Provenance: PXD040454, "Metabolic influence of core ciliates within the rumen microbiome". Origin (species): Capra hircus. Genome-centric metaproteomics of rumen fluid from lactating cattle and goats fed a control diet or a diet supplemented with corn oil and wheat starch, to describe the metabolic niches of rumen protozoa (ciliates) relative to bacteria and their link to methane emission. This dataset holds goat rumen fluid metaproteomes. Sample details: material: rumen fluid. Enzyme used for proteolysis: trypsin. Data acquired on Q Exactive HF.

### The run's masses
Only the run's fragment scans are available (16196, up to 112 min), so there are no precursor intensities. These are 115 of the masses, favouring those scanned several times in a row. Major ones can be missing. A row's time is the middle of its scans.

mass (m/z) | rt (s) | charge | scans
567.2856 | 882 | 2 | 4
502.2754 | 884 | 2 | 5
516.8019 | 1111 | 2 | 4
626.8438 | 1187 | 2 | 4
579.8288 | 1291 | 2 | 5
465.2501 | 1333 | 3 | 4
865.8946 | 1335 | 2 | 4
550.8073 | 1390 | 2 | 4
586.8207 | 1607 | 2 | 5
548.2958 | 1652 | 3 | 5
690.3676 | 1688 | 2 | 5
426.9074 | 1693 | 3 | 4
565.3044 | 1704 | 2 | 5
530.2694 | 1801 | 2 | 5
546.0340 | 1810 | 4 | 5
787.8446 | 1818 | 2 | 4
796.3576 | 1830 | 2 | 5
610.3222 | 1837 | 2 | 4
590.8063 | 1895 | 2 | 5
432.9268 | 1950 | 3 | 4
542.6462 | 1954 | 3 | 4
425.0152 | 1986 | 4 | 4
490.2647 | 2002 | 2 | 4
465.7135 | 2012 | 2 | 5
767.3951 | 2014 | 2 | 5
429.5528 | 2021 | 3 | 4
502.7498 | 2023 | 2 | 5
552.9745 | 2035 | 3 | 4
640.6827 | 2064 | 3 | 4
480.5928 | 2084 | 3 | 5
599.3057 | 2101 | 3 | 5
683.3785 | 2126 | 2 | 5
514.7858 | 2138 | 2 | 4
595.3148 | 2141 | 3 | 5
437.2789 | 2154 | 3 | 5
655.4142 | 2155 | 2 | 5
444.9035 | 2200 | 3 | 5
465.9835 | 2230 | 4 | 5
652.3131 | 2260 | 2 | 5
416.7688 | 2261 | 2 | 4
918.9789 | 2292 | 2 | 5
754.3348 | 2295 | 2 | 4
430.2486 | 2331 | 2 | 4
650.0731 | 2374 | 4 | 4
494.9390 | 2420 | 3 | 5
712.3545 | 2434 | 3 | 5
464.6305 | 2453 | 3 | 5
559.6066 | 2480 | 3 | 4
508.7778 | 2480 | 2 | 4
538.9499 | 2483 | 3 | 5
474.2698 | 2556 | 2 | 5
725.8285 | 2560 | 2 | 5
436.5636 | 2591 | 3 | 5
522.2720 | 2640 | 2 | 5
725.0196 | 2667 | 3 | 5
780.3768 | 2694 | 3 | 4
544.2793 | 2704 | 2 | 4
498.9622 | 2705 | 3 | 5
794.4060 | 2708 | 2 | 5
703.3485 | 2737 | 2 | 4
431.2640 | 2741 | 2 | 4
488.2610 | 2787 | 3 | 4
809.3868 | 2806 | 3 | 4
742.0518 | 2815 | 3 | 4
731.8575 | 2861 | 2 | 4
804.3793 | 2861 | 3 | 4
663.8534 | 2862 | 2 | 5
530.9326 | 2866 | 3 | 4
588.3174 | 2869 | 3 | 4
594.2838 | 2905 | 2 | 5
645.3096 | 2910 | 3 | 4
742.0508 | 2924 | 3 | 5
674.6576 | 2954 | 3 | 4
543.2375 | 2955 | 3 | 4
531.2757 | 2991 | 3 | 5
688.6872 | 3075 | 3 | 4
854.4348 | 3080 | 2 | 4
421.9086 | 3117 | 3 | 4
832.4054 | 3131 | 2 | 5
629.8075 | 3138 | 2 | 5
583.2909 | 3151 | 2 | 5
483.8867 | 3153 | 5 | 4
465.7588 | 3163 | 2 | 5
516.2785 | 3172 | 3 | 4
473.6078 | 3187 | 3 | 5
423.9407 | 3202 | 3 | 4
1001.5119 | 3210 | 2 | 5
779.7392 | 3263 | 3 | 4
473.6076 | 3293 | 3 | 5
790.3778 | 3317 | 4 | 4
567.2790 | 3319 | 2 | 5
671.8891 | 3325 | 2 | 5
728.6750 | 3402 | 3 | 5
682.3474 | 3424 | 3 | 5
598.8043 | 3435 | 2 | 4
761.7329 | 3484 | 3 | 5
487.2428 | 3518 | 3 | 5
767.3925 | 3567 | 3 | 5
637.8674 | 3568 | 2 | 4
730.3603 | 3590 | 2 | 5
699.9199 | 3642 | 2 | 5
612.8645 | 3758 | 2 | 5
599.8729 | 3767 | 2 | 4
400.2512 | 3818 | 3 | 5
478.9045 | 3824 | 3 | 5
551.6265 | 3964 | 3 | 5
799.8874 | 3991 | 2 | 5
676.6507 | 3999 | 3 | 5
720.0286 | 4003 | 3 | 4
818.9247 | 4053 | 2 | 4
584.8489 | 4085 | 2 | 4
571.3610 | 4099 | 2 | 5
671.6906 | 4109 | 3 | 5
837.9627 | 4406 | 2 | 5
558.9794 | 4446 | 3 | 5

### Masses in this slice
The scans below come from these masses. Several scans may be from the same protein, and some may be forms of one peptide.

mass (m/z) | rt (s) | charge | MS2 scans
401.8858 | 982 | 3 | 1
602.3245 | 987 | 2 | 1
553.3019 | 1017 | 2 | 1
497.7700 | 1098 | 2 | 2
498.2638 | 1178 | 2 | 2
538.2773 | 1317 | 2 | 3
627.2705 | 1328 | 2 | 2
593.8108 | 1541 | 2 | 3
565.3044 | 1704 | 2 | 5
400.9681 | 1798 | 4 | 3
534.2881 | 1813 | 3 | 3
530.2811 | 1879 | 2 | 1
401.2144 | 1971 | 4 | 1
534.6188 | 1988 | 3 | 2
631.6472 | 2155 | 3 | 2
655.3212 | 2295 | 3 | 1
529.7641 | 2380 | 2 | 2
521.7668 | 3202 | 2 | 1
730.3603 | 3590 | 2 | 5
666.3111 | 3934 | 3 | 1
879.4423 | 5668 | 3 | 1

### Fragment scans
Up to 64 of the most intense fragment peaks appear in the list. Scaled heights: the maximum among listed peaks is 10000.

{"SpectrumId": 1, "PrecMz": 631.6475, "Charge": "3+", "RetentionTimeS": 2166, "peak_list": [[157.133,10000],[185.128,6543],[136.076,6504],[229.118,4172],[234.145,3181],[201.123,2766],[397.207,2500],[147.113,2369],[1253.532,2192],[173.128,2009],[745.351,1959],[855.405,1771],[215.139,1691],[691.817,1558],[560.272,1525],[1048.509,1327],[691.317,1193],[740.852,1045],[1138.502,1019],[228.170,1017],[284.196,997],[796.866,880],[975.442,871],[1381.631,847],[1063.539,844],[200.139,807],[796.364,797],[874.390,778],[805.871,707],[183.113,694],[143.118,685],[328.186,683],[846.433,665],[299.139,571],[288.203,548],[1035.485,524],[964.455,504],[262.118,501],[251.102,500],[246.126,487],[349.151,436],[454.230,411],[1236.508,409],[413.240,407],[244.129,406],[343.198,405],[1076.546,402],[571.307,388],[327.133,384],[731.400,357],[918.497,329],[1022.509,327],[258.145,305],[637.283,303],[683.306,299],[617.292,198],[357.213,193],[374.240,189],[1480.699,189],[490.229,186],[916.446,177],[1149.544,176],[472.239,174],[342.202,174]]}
Interpreted peaks: 147.113 [y1+]; 234.145 [y2+]; 397.207 [y3+]; 560.272 [y4+]; 745.351 [y6+]; 874.390 [y7+]; 975.442 [y8+]; 1138.502 [y9+]; 1253.532 [y10+]; 1381.631 [y11+]; 691.317 [y11++]; 1480.699 [y12+]; 740.852 [y12++]; 185.128 [b2+]; 284.196 [b3+]; 413.240 [b4+]; 918.497 [b8+]; 1236.508 [y10-NH3+]; 796.364 [y13-H2O++]; 796.866 [y13-NH3++]; 157.133 [a2+]; 201.123 [internal-VE-CO]; 228.170 [internal-VK]; 229.118 [internal-VE]; 244.129 [internal-KD]; 251.102 [internal-YS]; 299.139 [internal-YY-CO]; 327.133 [internal-YY]; 328.186 [internal-VEV]; 342.202 [internal-LVE]; 343.198 [internal-VKD]; 349.151 [internal-NAY]; 357.213 [internal-EVK]; 472.239 [internal-EVKD]; 136.076 [imm(Y)]; 691.817 [y11++ isotope]
Ranking:
1) ALVEVKDYTENAYYSK (confidence 99%)
From: Carbonic anhydrase (CA6, A0A452DMT4)

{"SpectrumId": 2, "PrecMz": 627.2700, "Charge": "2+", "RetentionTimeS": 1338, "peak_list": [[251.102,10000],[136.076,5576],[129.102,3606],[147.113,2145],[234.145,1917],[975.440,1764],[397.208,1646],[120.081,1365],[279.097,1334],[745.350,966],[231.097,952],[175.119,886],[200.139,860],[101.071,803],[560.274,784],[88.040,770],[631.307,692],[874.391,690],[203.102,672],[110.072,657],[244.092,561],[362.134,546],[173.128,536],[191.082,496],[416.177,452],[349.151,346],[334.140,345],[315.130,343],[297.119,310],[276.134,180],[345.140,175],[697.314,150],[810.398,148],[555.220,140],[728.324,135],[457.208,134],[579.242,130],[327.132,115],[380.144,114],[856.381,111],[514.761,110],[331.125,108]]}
Relative to scan 1, this peptide measures about 639.40 Da lighter. Recurring here: that scan's y1+, y2+, y3+, y4+, y6+, y7+ and y8+. Shifted by that mass: that scan's b8+ to 279.097 (b2+ here).
Interpreted peaks: 147.113 [y1+]; 234.145 [y2+]; 397.208 [y3+]; 560.274 [y4+]; 631.307 [y5+]; 745.350 [y6+]; 874.391 [y7+]; 975.440 [y8+]; 279.097 [b2+]; 380.144 [b3+]; 129.102 [y1-H2O+]; 728.324 [y6-NH3+]; 856.381 [y7-H2O+]; 362.134 [b3-H2O+]; 88.040 [a1+]; 251.102 [a2+]; 203.102 [internal-TE-CO]; 231.097 [internal-TE]; 244.092 [internal-EN]; 297.119 [internal-ENA-H2O]; 315.130 [internal-ENA]; 327.132 [internal-YY]; 345.140 [internal-TEN]; 349.151 [internal-NAY]; 416.177 [internal-TENA]; 136.076 [imm(Y)]
Ranking:
1) DYTENAYYSK (confidence 99%)
From: Carbonic anhydrase (CA6, A0A452DMT4)

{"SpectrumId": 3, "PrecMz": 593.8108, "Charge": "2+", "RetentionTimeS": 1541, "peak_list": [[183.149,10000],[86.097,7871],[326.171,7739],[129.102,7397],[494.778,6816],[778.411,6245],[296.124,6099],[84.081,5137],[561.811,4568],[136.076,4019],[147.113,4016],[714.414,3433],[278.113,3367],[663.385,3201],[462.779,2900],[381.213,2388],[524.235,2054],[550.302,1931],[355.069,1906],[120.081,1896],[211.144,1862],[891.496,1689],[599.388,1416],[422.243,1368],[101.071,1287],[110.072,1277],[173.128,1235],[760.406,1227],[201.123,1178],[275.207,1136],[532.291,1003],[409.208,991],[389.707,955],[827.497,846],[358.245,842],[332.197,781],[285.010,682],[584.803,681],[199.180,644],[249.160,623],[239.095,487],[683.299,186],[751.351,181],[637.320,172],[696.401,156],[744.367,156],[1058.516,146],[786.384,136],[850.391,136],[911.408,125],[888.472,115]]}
Interpreted peaks: 147.113 [y1+]; 275.207 [y2+]; 422.243 [y3+]; 550.302 [y4+]; 663.385 [y5+]; 332.197 [y5++]; 778.411 [y6+]; 389.707 [y6++]; 891.496 [y7+]; 494.778 [y8++]; 296.124 [b3+]; 409.208 [b4+]; 524.235 [b5+]; 637.320 [b6+]; 129.102 [y1-H2O+]; 358.245 [y3-CH4SO+]; 532.291 [y4-H2O+]; 599.388 [y5-CH4SO+]; 714.414 [y6-CH4SO+]; 760.406 [y6-H2O+]; 827.497 [y7-CH4SO+]; 462.779 [y8-CH4SO++]; 278.113 [b3-H2O+]; 381.213 [a4+]; 561.811 [parent-CH4SO++]; 584.803 [parent-H2O++]; 183.149 [internal-PI-CO]; 211.144 [internal-PI]; 326.171 [internal-PID]; 84.081 [imm(K-NH3)]; 86.097 [imm(L/I)]; 101.071 [imm(Q)]
Ranking:
1) (-17.03)-QSPIDLQM(+15.99)KK (confidence 99%)
From: Carbonic anhydrase (CA6, A0A452DMT4)

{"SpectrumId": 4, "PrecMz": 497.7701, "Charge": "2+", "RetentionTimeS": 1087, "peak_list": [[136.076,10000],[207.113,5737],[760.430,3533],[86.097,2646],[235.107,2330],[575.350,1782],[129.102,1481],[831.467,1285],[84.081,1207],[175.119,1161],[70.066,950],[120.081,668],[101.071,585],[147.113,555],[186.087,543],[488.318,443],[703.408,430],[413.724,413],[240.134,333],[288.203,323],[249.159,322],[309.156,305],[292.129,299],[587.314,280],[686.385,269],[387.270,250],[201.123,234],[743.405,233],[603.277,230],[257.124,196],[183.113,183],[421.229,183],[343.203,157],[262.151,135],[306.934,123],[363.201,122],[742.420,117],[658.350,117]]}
Interpreted peaks: 175.119 [y1+]; 288.203 [y2+]; 387.270 [y3+]; 488.318 [y4+]; 575.350 [y5+]; 703.408 [y6+]; 760.430 [y7+]; 831.467 [y8+]; 235.107 [b2+]; 292.129 [b3+]; 686.385 [y6-NH3+]; 343.203 [y6-H2O++]; 742.420 [y7-H2O+]; 743.405 [y7-NH3+]; 207.113 [a2+]; 183.113 [internal-TV-H2O]; 186.087 [internal-GQ]; 201.123 [internal-TV]; 257.124 [internal-AGQ]; 86.097 [imm(L/I)]; 101.071 [imm(Q)]; 136.076 [imm(Y)]
Ranking:
1) YAGQSTVLR (confidence 99%)
From: Carbonic anhydrase (CA6, A0A452DMT4)

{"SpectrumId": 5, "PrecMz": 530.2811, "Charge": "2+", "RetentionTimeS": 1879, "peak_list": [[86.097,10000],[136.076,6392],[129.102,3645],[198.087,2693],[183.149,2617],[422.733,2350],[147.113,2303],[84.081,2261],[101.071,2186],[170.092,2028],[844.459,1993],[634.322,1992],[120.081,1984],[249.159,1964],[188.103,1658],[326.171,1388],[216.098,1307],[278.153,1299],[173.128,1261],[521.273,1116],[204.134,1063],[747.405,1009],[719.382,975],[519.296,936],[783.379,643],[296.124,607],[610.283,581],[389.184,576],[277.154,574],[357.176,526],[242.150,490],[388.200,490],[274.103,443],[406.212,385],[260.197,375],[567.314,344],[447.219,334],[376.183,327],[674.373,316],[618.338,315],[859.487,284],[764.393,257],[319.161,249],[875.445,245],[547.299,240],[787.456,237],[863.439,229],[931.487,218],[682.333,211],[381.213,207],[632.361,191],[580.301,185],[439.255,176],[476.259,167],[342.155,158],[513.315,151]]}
Interpreted peaks: 147.113 [y1+]; 278.153 [y2+]; 406.212 [y3+]; 519.296 [y4+]; 634.322 [y5+]; 747.405 [y6+]; 844.459 [y7+]; 422.733 [y7++]; 931.487 [y8+]; 216.098 [b2+]; 129.102 [y1-H2O+]; 388.200 [y3-H2O+]; 389.184 [y3-NH3+]; 198.087 [b2-H2O+]; 296.124 [b3-NH3+]; 764.393 [b7-H2O+]; 101.071 [a1+]; 188.103 [a2+]; 521.273 [parent-H2O++]; 242.150 [internal-LQ]; 326.171 [internal-PID]; 357.176 [internal-DLQ]; 439.255 [internal-PIDL]; 567.314 [internal-PIDLQ]; 84.081 [imm(K-NH3)]; 86.097 [imm(L/I)]
Ranking:
1) QSPIDLQMK (confidence 99%)
From: Carbonic anhydrase (CA6, A0A452DMT4)

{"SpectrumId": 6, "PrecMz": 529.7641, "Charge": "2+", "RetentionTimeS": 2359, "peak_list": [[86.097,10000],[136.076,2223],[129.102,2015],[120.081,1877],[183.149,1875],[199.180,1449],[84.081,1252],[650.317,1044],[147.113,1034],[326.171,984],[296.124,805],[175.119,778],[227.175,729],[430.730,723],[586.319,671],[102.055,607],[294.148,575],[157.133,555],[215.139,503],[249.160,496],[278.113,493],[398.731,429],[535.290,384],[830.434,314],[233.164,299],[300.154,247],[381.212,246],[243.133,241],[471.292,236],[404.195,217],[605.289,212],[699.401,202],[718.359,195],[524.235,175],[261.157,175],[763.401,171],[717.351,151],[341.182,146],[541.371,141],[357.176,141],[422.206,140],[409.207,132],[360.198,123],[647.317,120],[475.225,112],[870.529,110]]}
Relative to scan 3, this peptide measures about 128.09 Da lighter. The peaks in common include scan 3's b3+, b4+, b5+ and y1+. Shifted by that mass: scan 3's y3+ to 294.148 (y2+ here), y4+ to 422.206 (y3+ here), y5+ to 535.290 (y4+ here), y6+ to 650.317 (y5+ here), y7+ to 763.401 (y6+ here).
Interpreted peaks: 147.113 [y1+]; 294.148 [y2+]; 422.206 [y3+]; 535.290 [y4+]; 650.317 [y5+]; 763.401 [y6+]; 430.730 [y7++]; 296.124 [b3+]; 409.207 [b4+]; 524.235 [b5+]; 129.102 [y1-H2O+]; 404.195 [y3-H2O+]; 471.292 [y4-CH4SO+]; 586.319 [y5-CH4SO+]; 699.401 [y6-CH4SO+]; 398.731 [y7-CH4SO++]; 278.113 [b3-H2O+]; 381.212 [a4+]; 326.171 [internal-PID]; 357.176 [internal-DLQ]; 84.081 [imm(K-NH3)]; 86.097 [imm(L/I)]
Ranking:
1) (-17.03)-QSPIDLQM(+15.99)K (confidence 99%)
From: Carbonic anhydrase (CA6, A0A452DMT4)

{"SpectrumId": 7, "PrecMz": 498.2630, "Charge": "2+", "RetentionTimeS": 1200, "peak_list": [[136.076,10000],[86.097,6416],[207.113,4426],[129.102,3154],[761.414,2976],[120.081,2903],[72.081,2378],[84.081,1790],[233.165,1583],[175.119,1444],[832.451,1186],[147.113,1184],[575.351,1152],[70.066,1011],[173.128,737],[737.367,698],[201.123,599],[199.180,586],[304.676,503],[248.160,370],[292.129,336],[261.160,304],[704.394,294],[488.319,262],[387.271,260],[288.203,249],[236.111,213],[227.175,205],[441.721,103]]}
Relative to scan 4, the neutral mass is about 0.99 Da heavier. Shared peaks include that scan's b3+, y1+, y2+, y3+, y4+ and y5+. Moved by the same mass: that scan's y6+ to 704.394, y7+ to 761.414, y8+ to 832.451.
Interpreted peaks: 175.119 [y1+]; 288.203 [y2+]; 387.271 [y3+]; 488.319 [y4+]; 575.351 [y5+]; 704.394 [y6+]; 761.414 [y7+]; 832.451 [y8+]; 292.129 [b3+]; 207.113 [a2+]; 173.128 [internal-TV-CO]; 201.123 [internal-TV]; 72.081 [imm(V)]; 86.097 [imm(L/I)]; 136.076 [imm(Y)]
Ranking:
1) YAGQ(+0.98)STVLR (confidence 99%)
From: Carbonic anhydrase (CA6, A0A452DMT4)

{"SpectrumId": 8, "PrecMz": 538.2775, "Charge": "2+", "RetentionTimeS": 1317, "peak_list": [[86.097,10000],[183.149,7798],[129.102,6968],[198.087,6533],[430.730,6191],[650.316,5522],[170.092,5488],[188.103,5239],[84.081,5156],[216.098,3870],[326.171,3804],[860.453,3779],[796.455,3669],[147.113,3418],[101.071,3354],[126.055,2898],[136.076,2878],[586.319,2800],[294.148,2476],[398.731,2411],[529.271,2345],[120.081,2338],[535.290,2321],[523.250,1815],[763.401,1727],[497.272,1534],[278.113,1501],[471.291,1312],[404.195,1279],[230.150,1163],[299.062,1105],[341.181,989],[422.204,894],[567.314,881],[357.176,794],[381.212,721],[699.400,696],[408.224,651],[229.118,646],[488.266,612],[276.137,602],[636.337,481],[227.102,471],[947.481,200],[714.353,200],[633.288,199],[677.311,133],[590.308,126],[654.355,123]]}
Compared with scan 5, the neutral mass is about 15.99 Da heavier. The peaks in common include that scan's b2+ and y1+. Moved by the same mass: scan 5's y2+ to 294.148, y3+ to 422.204, y4+ to 535.290, y5+ to 650.316, y6+ to 763.401.
Interpreted peaks: 147.113 [y1+]; 294.148 [y2+]; 422.204 [y3+]; 535.290 [y4+]; 650.316 [y5+]; 763.401 [y6+]; 860.453 [y7+]; 430.730 [y7++]; 947.481 [y8+]; 216.098 [b2+]; 129.102 [y1-H2O+]; 230.150 [y2-CH4SO+]; 276.137 [y2-H2O+]; 404.195 [y3-H2O+]; 471.291 [y4-CH4SO+]; 586.319 [y5-CH4SO+]; 633.288 [y5-NH3+]; 699.400 [y6-CH4SO+]; 796.455 [y7-CH4SO+]; 398.731 [y7-CH4SO++]; 198.087 [b2-H2O+]; 408.224 [b4-H2O+]; 523.250 [b5-H2O+]; 636.337 [b6-H2O+]; 101.071 [a1+]; 188.103 [a2+]; 529.271 [parent-H2O++]; 229.118 [internal-ID]; 326.171 [internal-PID]; 357.176 [internal-DLQ]; 567.314 [internal-PIDLQ]; 714.353 [internal-PIDLQM(+15.99)]; 84.081 [imm(K-NH3)]; 86.097 [imm(L/I)]
Ranking:
1) QSPIDLQM(+15.99)K (confidence 99%)
From: Carbonic anhydrase (CA6, A0A452DMT4)

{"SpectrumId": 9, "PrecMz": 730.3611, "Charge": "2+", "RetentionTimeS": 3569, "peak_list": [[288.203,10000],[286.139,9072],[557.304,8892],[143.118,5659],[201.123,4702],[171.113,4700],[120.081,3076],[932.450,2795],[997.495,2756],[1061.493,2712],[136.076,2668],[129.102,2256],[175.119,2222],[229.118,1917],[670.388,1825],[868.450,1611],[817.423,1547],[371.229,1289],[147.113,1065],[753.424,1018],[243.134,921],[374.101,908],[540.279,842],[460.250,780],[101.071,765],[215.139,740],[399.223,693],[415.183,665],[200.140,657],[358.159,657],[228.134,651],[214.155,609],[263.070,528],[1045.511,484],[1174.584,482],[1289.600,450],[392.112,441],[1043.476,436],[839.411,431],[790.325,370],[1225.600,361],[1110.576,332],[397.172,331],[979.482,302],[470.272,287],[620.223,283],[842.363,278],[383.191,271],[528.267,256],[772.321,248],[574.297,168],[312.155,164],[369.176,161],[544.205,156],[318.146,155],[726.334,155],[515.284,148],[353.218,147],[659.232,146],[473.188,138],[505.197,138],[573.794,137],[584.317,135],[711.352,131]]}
Interpreted peaks: 175.119 [y1+]; 288.203 [y2+]; 460.250 [y4+]; 557.304 [y5+]; 670.388 [y6+]; 817.423 [y7+]; 932.450 [y8+]; 1061.493 [y9+]; 1174.584 [y10+]; 1289.600 [y11+]; 171.113 [b2+]; 286.139 [b3+]; 399.223 [b4+]; 528.267 [b5+]; 790.325 [b7+]; 540.279 [y5-NH3+]; 753.424 [y7-CH4SO+]; 868.450 [y8-CH4SO+]; 997.495 [y9-CH4SO+]; 1043.476 [y9-H2O+]; 1110.576 [y10-CH4SO+]; 1225.600 [y11-CH4SO+]; 726.334 [b7-CH4SO+]; 772.321 [b7-H2O+]; 839.411 [b8-CH4SO+]; 143.118 [a2+]; 371.229 [a4+]; 201.123 [internal-LD-CO]; 215.139 [internal-IE-CO]; 229.118 [internal-LD]; 243.134 [internal-IE]; 263.070 [internal-DM(+15.99)]; 358.159 [internal-DIE]; 374.101 [internal-EDM(+15.99)-H2O]; 383.191 [internal-LPGD]; 392.112 [internal-EDM(+15.99)]; 473.188 [internal-DIED]; 505.197 [internal-IEDM(+15.99)]
Ranking:
1) GLDIEDM(+15.99)LPGDLR (confidence 99%)
From: Carbonic anhydrase (CA6, A0A452DMT4)

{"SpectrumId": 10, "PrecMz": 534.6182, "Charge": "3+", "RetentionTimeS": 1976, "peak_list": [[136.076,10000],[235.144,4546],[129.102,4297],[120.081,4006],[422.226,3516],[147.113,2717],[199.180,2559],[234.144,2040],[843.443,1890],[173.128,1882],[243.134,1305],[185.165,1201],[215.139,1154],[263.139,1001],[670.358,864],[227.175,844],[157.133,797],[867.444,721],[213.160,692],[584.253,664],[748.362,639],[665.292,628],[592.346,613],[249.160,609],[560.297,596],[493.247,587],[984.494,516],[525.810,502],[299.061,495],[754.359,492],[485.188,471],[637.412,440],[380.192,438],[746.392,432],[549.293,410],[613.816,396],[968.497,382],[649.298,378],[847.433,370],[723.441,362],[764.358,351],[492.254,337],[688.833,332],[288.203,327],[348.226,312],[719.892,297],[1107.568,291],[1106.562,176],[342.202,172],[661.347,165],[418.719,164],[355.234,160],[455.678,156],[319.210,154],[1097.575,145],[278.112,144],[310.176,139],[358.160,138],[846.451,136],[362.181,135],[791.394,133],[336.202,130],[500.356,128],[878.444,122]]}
Interpreted peaks: 147.113 [y1+]; 234.144 [y2+]; 649.298 [y5+]; 748.362 [y6+]; 847.433 [y7+]; 984.494 [y8+]; 1097.575 [y9+]; 549.293 [y9++]; 613.816 [y10++]; 670.358 [y11++]; 719.892 [y12++]; 263.139 [b2+]; 129.102 [y1-H2O+]; 661.347 [y11-H2O++]; 235.144 [a2+]; 348.226 [a3+]; 185.165 [internal-VI-CO]; 213.160 [internal-VI]; 215.139 [internal-IE-CO]; 243.134 [internal-IE]; 336.202 [internal-HVV]; 342.202 [internal-VIE]; 362.181 [internal-EIH-H2O]; 380.192 [internal-EIH]; 136.076 [imm(Y)]
Ranking:
1) YVIEIHVVHYN(+0.98)SK (confidence 95%)
From: Carbonic anhydrase (CA6, A0A452DMT4)

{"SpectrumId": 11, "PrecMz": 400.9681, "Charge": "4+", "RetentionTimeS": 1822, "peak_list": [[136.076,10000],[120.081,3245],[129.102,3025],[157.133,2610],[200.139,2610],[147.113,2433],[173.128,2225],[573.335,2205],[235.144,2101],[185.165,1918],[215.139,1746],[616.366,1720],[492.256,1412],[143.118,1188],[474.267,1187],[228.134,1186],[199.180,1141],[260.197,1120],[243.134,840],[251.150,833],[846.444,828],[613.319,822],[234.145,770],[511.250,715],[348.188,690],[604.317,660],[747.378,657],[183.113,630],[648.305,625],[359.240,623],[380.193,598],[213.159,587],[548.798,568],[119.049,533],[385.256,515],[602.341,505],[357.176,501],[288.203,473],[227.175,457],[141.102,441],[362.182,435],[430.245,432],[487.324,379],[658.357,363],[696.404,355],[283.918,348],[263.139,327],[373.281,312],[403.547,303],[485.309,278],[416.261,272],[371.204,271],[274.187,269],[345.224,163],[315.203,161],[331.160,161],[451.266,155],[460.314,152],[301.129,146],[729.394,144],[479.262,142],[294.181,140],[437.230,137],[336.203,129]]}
Compared with scan 10, this peptide measures about 0.99 Da lighter. The peaks in common include scan 10's b2+, y1+ and y2+. Shifted by that mass, divided by the ion's charge: scan 10's y5+ to 648.305, y6+ to 747.378, y7+ to 846.444, y9++ to 548.798, y10++ to 613.319.
Interpreted peaks: 147.113 [y1+]; 234.145 [y2+]; 348.188 [y3+]; 511.250 [y4+]; 648.305 [y5+]; 747.378 [y6+]; 846.444 [y7+]; 492.256 [y8++]; 548.798 [y9++]; 613.319 [y10++]; 263.139 [b2+]; 129.102 [y1-H2O+]; 331.160 [y3-NH3+]; 604.317 [y10-H2O++]; 235.144 [a2+]; 336.203 [internal-HVV]; 362.182 [internal-EIH-H2O]; 380.193 [internal-EIH]; 479.262 [internal-EIHV]; 136.076 [imm(Y)]
Ranking:
1) YVIEIHVVHYNSK (confidence 99%)
From: Carbonic anhydrase (CA6, A0A452DMT4)

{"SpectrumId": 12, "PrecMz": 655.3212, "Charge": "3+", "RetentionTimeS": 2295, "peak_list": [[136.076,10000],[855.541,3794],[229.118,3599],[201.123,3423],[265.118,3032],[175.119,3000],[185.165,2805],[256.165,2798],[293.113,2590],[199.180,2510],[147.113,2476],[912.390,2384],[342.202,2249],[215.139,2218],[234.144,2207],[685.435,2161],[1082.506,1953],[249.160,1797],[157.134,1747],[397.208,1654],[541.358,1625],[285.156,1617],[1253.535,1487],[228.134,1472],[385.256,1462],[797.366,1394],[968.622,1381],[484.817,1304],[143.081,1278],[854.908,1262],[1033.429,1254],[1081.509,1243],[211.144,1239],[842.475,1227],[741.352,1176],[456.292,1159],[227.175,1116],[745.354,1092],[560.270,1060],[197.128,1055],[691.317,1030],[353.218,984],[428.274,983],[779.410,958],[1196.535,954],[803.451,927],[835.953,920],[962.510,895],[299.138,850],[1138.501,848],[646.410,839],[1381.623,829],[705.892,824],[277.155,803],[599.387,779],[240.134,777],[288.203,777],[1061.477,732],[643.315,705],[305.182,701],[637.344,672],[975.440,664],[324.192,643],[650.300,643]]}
Relative to scan 1, the neutral mass is about 71.02 Da heavier. The peaks in common include scan 1's y3+, y4+, y6+, y8+, y9+, y10+, y11+ and y11++.
Interpreted peaks: 147.113 [y1+]; 234.144 [y2+]; 397.208 [y3+]; 560.270 [y4+]; 745.354 [y6+]; 975.440 [y8+]; 1138.501 [y9+]; 1253.535 [y10+]; 1381.623 [y11+]; 691.317 [y11++]; 854.908 [y14++]; 143.081 [b2+]; 256.165 [b3+]; 324.192 [internal-LVE-H2O]; 342.202 [internal-LVE]; 136.076 [imm(Y)]
Ranking:
1) AALVEVKDYTENAYYSK (confidence 90%)
From: Carbonic anhydrase (CA6, A0A452DMT4)

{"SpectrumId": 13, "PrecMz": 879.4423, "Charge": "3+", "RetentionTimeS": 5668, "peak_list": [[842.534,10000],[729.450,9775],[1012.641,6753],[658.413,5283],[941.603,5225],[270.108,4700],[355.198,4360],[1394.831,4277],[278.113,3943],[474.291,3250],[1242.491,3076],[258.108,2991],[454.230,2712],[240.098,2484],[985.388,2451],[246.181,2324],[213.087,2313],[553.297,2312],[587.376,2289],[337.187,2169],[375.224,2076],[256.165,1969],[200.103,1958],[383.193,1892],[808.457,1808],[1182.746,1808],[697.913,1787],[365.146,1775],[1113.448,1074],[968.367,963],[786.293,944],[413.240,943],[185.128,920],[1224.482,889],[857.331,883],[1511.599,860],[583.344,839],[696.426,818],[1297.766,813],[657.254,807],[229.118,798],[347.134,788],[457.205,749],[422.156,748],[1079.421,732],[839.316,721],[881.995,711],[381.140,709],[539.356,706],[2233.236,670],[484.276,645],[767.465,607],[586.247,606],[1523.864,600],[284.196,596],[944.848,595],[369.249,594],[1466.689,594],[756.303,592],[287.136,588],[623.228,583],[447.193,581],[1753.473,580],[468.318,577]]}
Interpreted peaks: 246.181 [y2+]; 375.224 [y3+]; 474.291 [y4+]; 587.376 [y5+]; 658.413 [y6+]; 729.450 [y7+]; 842.534 [y8+]; 941.603 [y9+]; 1012.641 [y10+]; 1182.746 [y12+]; 1297.766 [y13+]; 1394.831 [y14+]; 697.913 [y14++]; 1523.864 [y15+]; 278.113 [b2+]; 365.146 [b3+]; 657.254 [b5+]; 786.293 [b6+]; 857.331 [b7+]; 985.388 [b8+]; 1113.448 [b9+]; 1242.491 [b10+]; 1511.599 [b13+]; 347.134 [b3-H2O+]; 839.316 [b7-H2O+]; 968.367 [b8-NH3+]; 1224.482 [b10-H2O+]; 185.128 [internal-LA]; 200.103 [internal-AQ]; 213.087 [internal-PD]; 229.118 [internal-VE]; 240.098 [internal-QE-H2O]; 256.165 [internal-LAA]; 258.108 [internal-QE]; 270.108 [internal-PDG]; 284.196 [internal-LAV]; 369.249 [internal-LAAL]; 383.193 [internal-PDGL]; 413.240 [internal-ALVE]; 422.156 [internal-YEE]; 454.230 [internal-PDGLA]; 457.205 [internal-EAQQ]; 553.297 [internal-PDGLAV]
Ranking:
1) YNSYEEAQQEPDGLAVLAALVEVK (confidence 99%)
From: Carbonic anhydrase (CA6, A0A452DMT4)

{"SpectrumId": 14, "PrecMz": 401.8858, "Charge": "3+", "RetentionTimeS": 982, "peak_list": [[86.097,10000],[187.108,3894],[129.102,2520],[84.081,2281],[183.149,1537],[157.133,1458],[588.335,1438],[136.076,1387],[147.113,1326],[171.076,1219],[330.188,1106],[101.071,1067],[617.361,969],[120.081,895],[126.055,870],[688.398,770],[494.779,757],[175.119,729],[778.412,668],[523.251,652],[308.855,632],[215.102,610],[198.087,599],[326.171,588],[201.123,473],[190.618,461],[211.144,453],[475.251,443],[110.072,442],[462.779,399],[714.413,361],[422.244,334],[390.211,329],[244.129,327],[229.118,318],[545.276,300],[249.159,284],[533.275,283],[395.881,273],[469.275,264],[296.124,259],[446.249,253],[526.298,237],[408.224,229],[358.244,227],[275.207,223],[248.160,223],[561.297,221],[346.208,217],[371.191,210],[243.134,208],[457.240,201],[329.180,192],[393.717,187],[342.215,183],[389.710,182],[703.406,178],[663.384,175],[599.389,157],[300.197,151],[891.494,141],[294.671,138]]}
Compared with scan 3, the neutral mass is about 17.03 Da heavier. Shared peaks include scan 3's y1+, y2+, y3+, y5+, y6+, y6++, y7+ and y8++.
Interpreted peaks: 147.113 [y1+]; 275.207 [y2+]; 422.244 [y3+]; 663.384 [y5+]; 778.412 [y6+]; 389.710 [y6++]; 891.494 [y7+]; 446.249 [y7++]; 494.779 [y8++]; 330.188 [y8+++]; 129.102 [y1-H2O+]; 358.244 [y3-CH4SO+]; 533.275 [y4-NH3+]; 599.389 [y5-CH4SO+]; 714.413 [y6-CH4SO+]; 462.779 [y8-CH4SO++]; 198.087 [b2-H2O+]; 296.124 [b3-NH3+]; 408.224 [b4-H2O+]; 523.251 [b5-H2O+]; 101.071 [a1+]; 395.881 [parent-H2O+++]; 326.171 [internal-PID]; 84.081 [imm(K-NH3)]; 86.097 [imm(L/I)]
Ranking:
1) QSPIDLQM(+15.99)KK (confidence 99%)
From: Carbonic anhydrase (CA6, A0A452DMT4)

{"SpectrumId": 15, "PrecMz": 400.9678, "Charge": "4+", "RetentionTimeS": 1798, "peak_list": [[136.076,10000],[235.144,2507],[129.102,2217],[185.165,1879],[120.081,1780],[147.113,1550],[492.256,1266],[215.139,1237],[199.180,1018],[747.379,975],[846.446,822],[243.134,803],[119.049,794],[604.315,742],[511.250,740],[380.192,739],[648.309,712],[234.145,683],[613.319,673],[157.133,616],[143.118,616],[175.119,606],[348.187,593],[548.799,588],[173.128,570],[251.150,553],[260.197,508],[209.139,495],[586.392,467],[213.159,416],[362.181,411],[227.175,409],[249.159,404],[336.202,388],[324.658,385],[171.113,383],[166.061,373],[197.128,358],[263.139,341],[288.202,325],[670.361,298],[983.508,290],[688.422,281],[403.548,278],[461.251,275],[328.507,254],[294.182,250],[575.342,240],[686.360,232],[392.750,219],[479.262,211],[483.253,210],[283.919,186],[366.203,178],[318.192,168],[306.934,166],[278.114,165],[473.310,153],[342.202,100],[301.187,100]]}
The same precursor as scan 11 and at about the same time. The peaks in common include scan 11's y3+, y4+, y5+, y6+, y7+, y8++, y9++ and y10++.
Interpreted peaks: 147.113 [y1+]; 234.145 [y2+]; 348.187 [y3+]; 511.250 [y4+]; 648.309 [y5+]; 324.658 [y5++]; 747.379 [y6+]; 846.446 [y7+]; 983.508 [y8+]; 492.256 [y8++]; 328.507 [y8+++]; 548.799 [y9++]; 366.203 [y9+++]; 613.319 [y10++]; 263.139 [b2+]; 129.102 [y1-H2O+]; 483.253 [y8-H2O++]; 604.315 [y10-H2O++]; 235.144 [a2+]; 185.165 [internal-VI-CO]; 213.159 [internal-VI]; 215.139 [internal-IE-CO]; 243.134 [internal-IE]; 251.150 [internal-IH]; 278.114 [internal-YN]; 336.202 [internal-HVV]; 342.202 [internal-VIE]; 362.181 [internal-EIH-H2O]; 380.192 [internal-EIH]; 479.262 [internal-EIHV]; 136.076 [imm(Y)]
Ranking:
1) YVIEIHVVHYNSK (confidence 99%)
From: Carbonic anhydrase (CA6, A0A452DMT4)

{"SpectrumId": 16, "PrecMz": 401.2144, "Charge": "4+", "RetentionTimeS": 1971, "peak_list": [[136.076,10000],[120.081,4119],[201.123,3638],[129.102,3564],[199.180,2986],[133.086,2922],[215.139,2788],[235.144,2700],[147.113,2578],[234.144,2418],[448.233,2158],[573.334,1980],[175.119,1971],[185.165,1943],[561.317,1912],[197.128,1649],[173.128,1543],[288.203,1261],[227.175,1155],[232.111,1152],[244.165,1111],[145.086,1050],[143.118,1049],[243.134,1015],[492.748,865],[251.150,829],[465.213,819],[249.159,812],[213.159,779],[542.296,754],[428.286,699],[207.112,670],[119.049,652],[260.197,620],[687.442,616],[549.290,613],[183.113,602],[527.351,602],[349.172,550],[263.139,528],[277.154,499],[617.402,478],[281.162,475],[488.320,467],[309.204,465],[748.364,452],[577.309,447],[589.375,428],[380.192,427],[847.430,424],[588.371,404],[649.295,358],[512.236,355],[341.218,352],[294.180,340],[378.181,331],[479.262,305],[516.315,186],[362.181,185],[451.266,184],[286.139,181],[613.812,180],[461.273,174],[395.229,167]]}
The same neutral mass as scan 10, in a different charge state and at about the same time. Shared peaks include that scan's b2+, y1+, y2+, y5+, y6+, y7+, y9++ and y10++.
Interpreted peaks: 147.113 [y1+]; 234.144 [y2+]; 349.172 [y3+]; 512.236 [y4+]; 649.295 [y5+]; 748.364 [y6+]; 847.430 [y7+]; 492.748 [y8++]; 549.290 [y9++]; 613.812 [y10++]; 263.139 [b2+]; 129.102 [y1-H2O+]; 235.144 [a2+]; 362.181 [internal-EIH-H2O]; 380.192 [internal-EIH]; 479.262 [internal-EIHV]; 136.076 [imm(Y)]
Ranking:
1) YVIEIHVVHYN(+0.98)SK (confidence 99%)
From: Carbonic anhydrase (CA6, A0A452DMT4)

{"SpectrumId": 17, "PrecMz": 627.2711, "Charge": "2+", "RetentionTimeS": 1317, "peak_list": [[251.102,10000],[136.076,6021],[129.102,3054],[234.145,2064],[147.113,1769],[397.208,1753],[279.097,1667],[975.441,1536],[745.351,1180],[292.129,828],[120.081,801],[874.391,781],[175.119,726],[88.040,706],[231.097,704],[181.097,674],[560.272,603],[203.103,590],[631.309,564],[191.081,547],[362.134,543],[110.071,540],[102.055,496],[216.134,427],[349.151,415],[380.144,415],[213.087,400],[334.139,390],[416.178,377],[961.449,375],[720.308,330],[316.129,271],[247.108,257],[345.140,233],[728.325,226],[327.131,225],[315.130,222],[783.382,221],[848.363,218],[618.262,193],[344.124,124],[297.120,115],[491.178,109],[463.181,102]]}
Same precursor as scan 2 and at about the same time. Recurring here: that scan's y1+, y2+, y3+, y4+, y5+, y6+, y7+ and y8+.
Interpreted peaks: 147.113 [y1+]; 234.145 [y2+]; 397.208 [y3+]; 560.272 [y4+]; 631.309 [y5+]; 745.351 [y6+]; 874.391 [y7+]; 975.441 [y8+]; 279.097 [b2+]; 380.144 [b3+]; 129.102 [y1-H2O+]; 216.134 [y2-H2O+]; 728.325 [y6-NH3+]; 362.134 [b3-H2O+]; 491.178 [b4-H2O+]; 88.040 [a1+]; 251.102 [a2+]; 618.262 [parent-H2O++]; 203.103 [internal-TE-CO]; 213.087 [internal-TE-H2O]; 231.097 [internal-TE]; 297.120 [internal-ENA-H2O]; 315.130 [internal-ENA]; 327.131 [internal-YY]; 345.140 [internal-TEN]; 349.151 [internal-NAY]; 416.178 [internal-TENA]; 102.055 [imm(E)]; 136.076 [imm(Y)]
Ranking:
1) DYTENAYYSK (confidence 99%)
From: Carbonic anhydrase (CA6, A0A452DMT4)

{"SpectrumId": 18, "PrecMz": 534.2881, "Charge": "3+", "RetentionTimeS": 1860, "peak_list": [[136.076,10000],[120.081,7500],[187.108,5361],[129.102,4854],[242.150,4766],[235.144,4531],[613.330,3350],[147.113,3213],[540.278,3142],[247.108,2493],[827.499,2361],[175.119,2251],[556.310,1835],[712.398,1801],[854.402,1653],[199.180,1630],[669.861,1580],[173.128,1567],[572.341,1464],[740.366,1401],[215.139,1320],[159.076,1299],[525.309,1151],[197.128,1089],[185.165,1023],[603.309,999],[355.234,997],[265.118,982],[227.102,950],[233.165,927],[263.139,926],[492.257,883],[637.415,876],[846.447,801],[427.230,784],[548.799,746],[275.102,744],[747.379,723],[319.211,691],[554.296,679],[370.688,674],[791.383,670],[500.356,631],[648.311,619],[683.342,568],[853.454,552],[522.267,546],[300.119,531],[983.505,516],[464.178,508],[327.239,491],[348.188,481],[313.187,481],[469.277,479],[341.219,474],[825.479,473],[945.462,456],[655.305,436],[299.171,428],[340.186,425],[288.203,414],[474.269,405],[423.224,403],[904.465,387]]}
Same neutral mass as scan 15, in a different charge state. Shared peaks include scan 15's y1+, y3+, y5+, y6+, y7+, y8+, y8++ and y9++.
Interpreted peaks: 147.113 [y1+]; 348.188 [y3+]; 648.311 [y5+]; 747.379 [y6+]; 846.447 [y7+]; 983.505 [y8+]; 492.257 [y8++]; 548.799 [y9++]; 669.861 [y11++]; 263.139 [b2+]; 129.102 [y1-H2O+]; 235.144 [a2+]; 136.076 [imm(Y)]
Ranking:
1) YVIEIHVVHYNSK (confidence 99%)
From: Carbonic anhydrase (CA6, A0A452DMT4)

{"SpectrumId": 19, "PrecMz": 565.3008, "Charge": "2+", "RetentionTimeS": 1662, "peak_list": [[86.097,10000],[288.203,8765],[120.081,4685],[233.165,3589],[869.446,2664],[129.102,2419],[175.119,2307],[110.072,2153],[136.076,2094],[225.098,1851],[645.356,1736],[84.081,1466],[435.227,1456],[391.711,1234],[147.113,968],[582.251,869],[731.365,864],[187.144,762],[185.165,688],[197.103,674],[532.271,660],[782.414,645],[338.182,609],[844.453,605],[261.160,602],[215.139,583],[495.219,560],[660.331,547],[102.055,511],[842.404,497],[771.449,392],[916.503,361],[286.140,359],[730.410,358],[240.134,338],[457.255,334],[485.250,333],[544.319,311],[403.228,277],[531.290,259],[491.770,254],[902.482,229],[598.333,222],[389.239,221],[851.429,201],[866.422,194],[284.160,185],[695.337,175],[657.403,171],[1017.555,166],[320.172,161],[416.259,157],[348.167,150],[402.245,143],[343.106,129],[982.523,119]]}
Interpreted peaks: 175.119 [y1+]; 288.203 [y2+]; 403.228 [y3+]; 532.271 [y4+]; 645.356 [y5+]; 782.414 [y6+]; 391.711 [y6++]; 869.446 [y7+]; 435.227 [y7++]; 982.523 [y8+]; 491.770 [y8++]; 261.160 [b2+]; 485.250 [b4+]; 598.333 [b5+]; 842.404 [b7+]; 851.429 [y7-H2O+]; 233.165 [a2+]; 457.255 [a4+]; 197.103 [internal-SH-CO]; 225.098 [internal-SH]; 320.172 [internal-ISH-H2O]; 338.182 [internal-ISH]; 495.219 [internal-HLED]; 86.097 [imm(L/I)]; 102.055 [imm(E)]; 110.072 [imm(H)]; 120.081 [imm(F)]
Ranking:
1) FISHLEDIR (confidence 90%)
From: Carbonic anhydrase (CA6, A0A452DMT4)

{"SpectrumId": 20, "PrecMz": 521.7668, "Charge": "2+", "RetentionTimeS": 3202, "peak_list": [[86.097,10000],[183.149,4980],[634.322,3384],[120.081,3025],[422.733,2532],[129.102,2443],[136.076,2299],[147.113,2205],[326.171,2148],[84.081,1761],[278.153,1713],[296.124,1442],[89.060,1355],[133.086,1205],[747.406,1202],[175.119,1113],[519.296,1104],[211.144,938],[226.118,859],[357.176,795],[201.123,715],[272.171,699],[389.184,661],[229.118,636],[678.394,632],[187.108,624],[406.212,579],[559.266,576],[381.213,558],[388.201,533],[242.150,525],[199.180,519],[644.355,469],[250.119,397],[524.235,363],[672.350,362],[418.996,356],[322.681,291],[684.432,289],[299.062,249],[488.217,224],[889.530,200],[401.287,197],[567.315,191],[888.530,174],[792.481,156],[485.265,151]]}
Compared with scan 6, this peptide measures about 15.99 Da lighter. Shared peaks include that scan's b3+, b5+ and y1+. Moved by the same mass: scan 6's y2+ to 278.153, y3+ to 406.212, y4+ to 519.296, y5+ to 634.322, y6+ to 747.406.
Interpreted peaks: 147.113 [y1+]; 278.153 [y2+]; 406.212 [y3+]; 519.296 [y4+]; 634.322 [y5+]; 747.406 [y6+]; 422.733 [y7++]; 296.124 [b3+]; 524.235 [b5+]; 129.102 [y1-H2O+]; 388.201 [y3-H2O+]; 389.184 [y3-NH3+]; 183.149 [internal-PI-CO]; 201.123 [internal-ID-CO]; 211.144 [internal-PI]; 229.118 [internal-ID]; 242.150 [internal-LQ]; 326.171 [internal-PID]; 357.176 [internal-DLQ]; 488.217 [internal-DLQM]; 567.315 [internal-PIDLQ]; 84.081 [imm(K-NH3)]; 86.097 [imm(L/I)]
Ranking:
1) (-17.03)-QSPIDLQMK (confidence 99%)
From: Carbonic anhydrase (CA6, A0A452DMT4)

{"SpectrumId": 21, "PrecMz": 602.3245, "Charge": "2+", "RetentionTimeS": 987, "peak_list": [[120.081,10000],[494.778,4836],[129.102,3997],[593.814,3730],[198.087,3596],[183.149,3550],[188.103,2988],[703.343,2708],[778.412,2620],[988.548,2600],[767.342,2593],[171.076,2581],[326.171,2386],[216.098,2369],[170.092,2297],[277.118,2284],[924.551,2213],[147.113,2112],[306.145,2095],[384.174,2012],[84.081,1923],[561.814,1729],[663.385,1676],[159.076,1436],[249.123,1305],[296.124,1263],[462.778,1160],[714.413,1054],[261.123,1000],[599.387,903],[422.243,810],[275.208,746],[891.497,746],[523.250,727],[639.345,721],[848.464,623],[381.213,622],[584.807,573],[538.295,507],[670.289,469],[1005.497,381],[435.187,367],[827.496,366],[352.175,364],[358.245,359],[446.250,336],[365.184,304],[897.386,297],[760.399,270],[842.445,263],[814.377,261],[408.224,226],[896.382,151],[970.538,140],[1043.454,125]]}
The same neutral mass as scan 14, in a different charge state and at about the same time. The peaks in common include scan 14's y1+, y2+, y3+, y5+, y6+, y7+, y7++ and y8++.
Interpreted peaks: 147.113 [y1+]; 275.208 [y2+]; 422.243 [y3+]; 663.385 [y5+]; 778.412 [y6+]; 891.497 [y7+]; 446.250 [y7++]; 988.548 [y8+]; 494.778 [y8++]; 538.295 [y9++]; 216.098 [b2+]; 129.102 [y1-H2O+]; 358.245 [y3-CH4SO+]; 599.387 [y5-CH4SO+]; 714.413 [y6-CH4SO+]; 760.399 [y6-H2O+]; 827.496 [y7-CH4SO+]; 924.551 [y8-CH4SO+]; 970.538 [y8-H2O+]; 462.778 [y8-CH4SO++]; 198.087 [b2-H2O+]; 296.124 [b3-NH3+]; 408.224 [b4-H2O+]; 523.250 [b5-H2O+]; 188.103 [a2+]; 593.814 [parent-NH3++]; 326.171 [internal-PID]; 84.081 [imm(K-NH3)]
Ranking:
1) QSPIDLQM(+15.99)KK (confidence 99%)
From: Carbonic anhydrase (CA6, A0A452DMT4)

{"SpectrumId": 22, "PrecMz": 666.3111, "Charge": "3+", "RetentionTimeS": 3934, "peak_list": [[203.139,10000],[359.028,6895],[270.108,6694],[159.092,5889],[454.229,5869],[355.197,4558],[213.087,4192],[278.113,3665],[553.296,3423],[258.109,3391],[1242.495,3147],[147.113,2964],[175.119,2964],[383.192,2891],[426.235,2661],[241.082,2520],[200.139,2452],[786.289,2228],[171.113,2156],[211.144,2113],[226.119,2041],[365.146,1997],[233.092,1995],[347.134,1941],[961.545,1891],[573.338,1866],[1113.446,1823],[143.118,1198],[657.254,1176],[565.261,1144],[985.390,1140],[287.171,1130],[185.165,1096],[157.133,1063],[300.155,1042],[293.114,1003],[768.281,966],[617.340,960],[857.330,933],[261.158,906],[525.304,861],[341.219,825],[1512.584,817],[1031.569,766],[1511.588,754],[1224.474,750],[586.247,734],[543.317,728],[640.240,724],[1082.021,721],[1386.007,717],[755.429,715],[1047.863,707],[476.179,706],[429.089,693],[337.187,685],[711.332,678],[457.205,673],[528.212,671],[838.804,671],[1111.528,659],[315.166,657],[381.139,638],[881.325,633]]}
Against scan 13, this peptide measures about 639.39 Da lighter. Recurring here: scan 13's b3+, b5+, b6+, b7+, b8+, b9+, b10+ and b13+. Shifted by that mass: that scan's y8+ to 203.139 (y2+ here), y14+ to 755.429 (y8+ here).
Interpreted peaks: 203.139 [y2+]; 755.429 [y8+]; 278.113 [b2+]; 365.146 [b3+]; 528.212 [b4+]; 657.254 [b5+]; 786.289 [b6+]; 857.330 [b7+]; 985.390 [b8+]; 1113.446 [b9+]; 1242.495 [b10+]; 1511.588 [b13+]; 347.134 [b3-H2O+]; 768.281 [b6-H2O+]; 1224.474 [b10-H2O+]; 270.108 [internal-PDG]; 341.219 [internal-GLAV]; 383.192 [internal-PDGL]; 454.229 [internal-PDGLA]; 457.205 [internal-EAQQ]; 553.296 [internal-PDGLAV]; 1512.584 [b13+ isotope]
Ranking:
1) YNSYEEAQQEPDGLAVLA (confidence 99%)
From: Carbonic anhydrase (CA6, A0A452DMT4)

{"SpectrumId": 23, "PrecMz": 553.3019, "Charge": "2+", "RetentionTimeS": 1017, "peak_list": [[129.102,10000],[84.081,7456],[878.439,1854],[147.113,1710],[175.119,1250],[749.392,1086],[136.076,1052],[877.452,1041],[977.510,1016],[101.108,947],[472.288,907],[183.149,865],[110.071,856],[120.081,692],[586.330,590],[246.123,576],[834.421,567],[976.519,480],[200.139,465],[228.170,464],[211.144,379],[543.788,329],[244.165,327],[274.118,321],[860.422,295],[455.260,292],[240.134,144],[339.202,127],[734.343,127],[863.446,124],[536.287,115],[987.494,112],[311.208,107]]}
Interpreted peaks: 175.119 [y1+]; 472.288 [y4+]; 586.330 [y5+]; 749.392 [y6+]; 878.439 [y7+]; 977.510 [y8+]; 228.170 [b2+]; 455.260 [y4-NH3+]; 860.422 [y7-H2O+]; 211.144 [b2-NH3+]; 339.202 [b3-H2O+]; 101.108 [a1+]; 84.081 [imm(K-NH3)]; 136.076 [imm(Y)]
Ranking:
1) KVQ(+0.98)YNPSLR (confidence 95%)
2) KVQYNPSLR at M+1 (confidence 5%)
From: Carbonic anhydrase (CA6, A0A452DMT4)

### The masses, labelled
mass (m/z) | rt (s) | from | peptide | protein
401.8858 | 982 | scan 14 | QSPIDLQM(+15.99)KK | CA6
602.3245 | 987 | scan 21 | QSPIDLQM(+15.99)KK | CA6
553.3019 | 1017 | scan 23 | KVQ(+0.98)YNPSLR | CA6
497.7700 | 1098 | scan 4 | YAGQSTVLR | CA6
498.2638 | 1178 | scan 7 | YAGQ(+0.98)STVLR | CA6
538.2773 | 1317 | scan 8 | QSPIDLQM(+15.99)K | CA6
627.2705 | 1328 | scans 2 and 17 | DYTENAYYSK | CA6
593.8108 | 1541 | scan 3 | (-17.03)-QSPIDLQM(+15.99)KK | CA6
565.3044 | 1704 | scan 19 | FISHLEDIR | CA6
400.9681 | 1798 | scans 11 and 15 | YVIEIHVVHYNSK | CA6
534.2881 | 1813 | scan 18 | YVIEIHVVHYNSK | CA6
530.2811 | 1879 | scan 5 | QSPIDLQMK | CA6
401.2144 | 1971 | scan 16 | YVIEIHVVHYN(+0.98)SK | CA6
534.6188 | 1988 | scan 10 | YVIEIHVVHYN(+0.98)SK | CA6
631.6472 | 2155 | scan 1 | ALVEVKDYTENAYYSK | CA6
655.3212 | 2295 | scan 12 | AALVEVKDYTENAYYSK | CA6
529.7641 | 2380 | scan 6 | (-17.03)-QSPIDLQM(+15.99)K | CA6
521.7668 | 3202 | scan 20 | (-17.03)-QSPIDLQMK | CA6
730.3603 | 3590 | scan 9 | GLDIEDM(+15.99)LPGDLR | CA6
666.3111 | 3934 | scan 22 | YNSYEEAQQEPDGLAVLA | CA6
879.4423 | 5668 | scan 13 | YNSYEEAQQEPDGLAVLAALVEVK | CA6

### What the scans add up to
- Scans 1, 2, 3, 4, 5, 6, 7, 8, 9, 10, 11, 12, 13, 14, 15, 16, 17, 18, 19, 20, 21, 22 and 23: 12 peptides of Carbonic anhydrase (CA6, A0A452DMT4). These scans cover residues 47-64 and 133-210 of its 324 residues.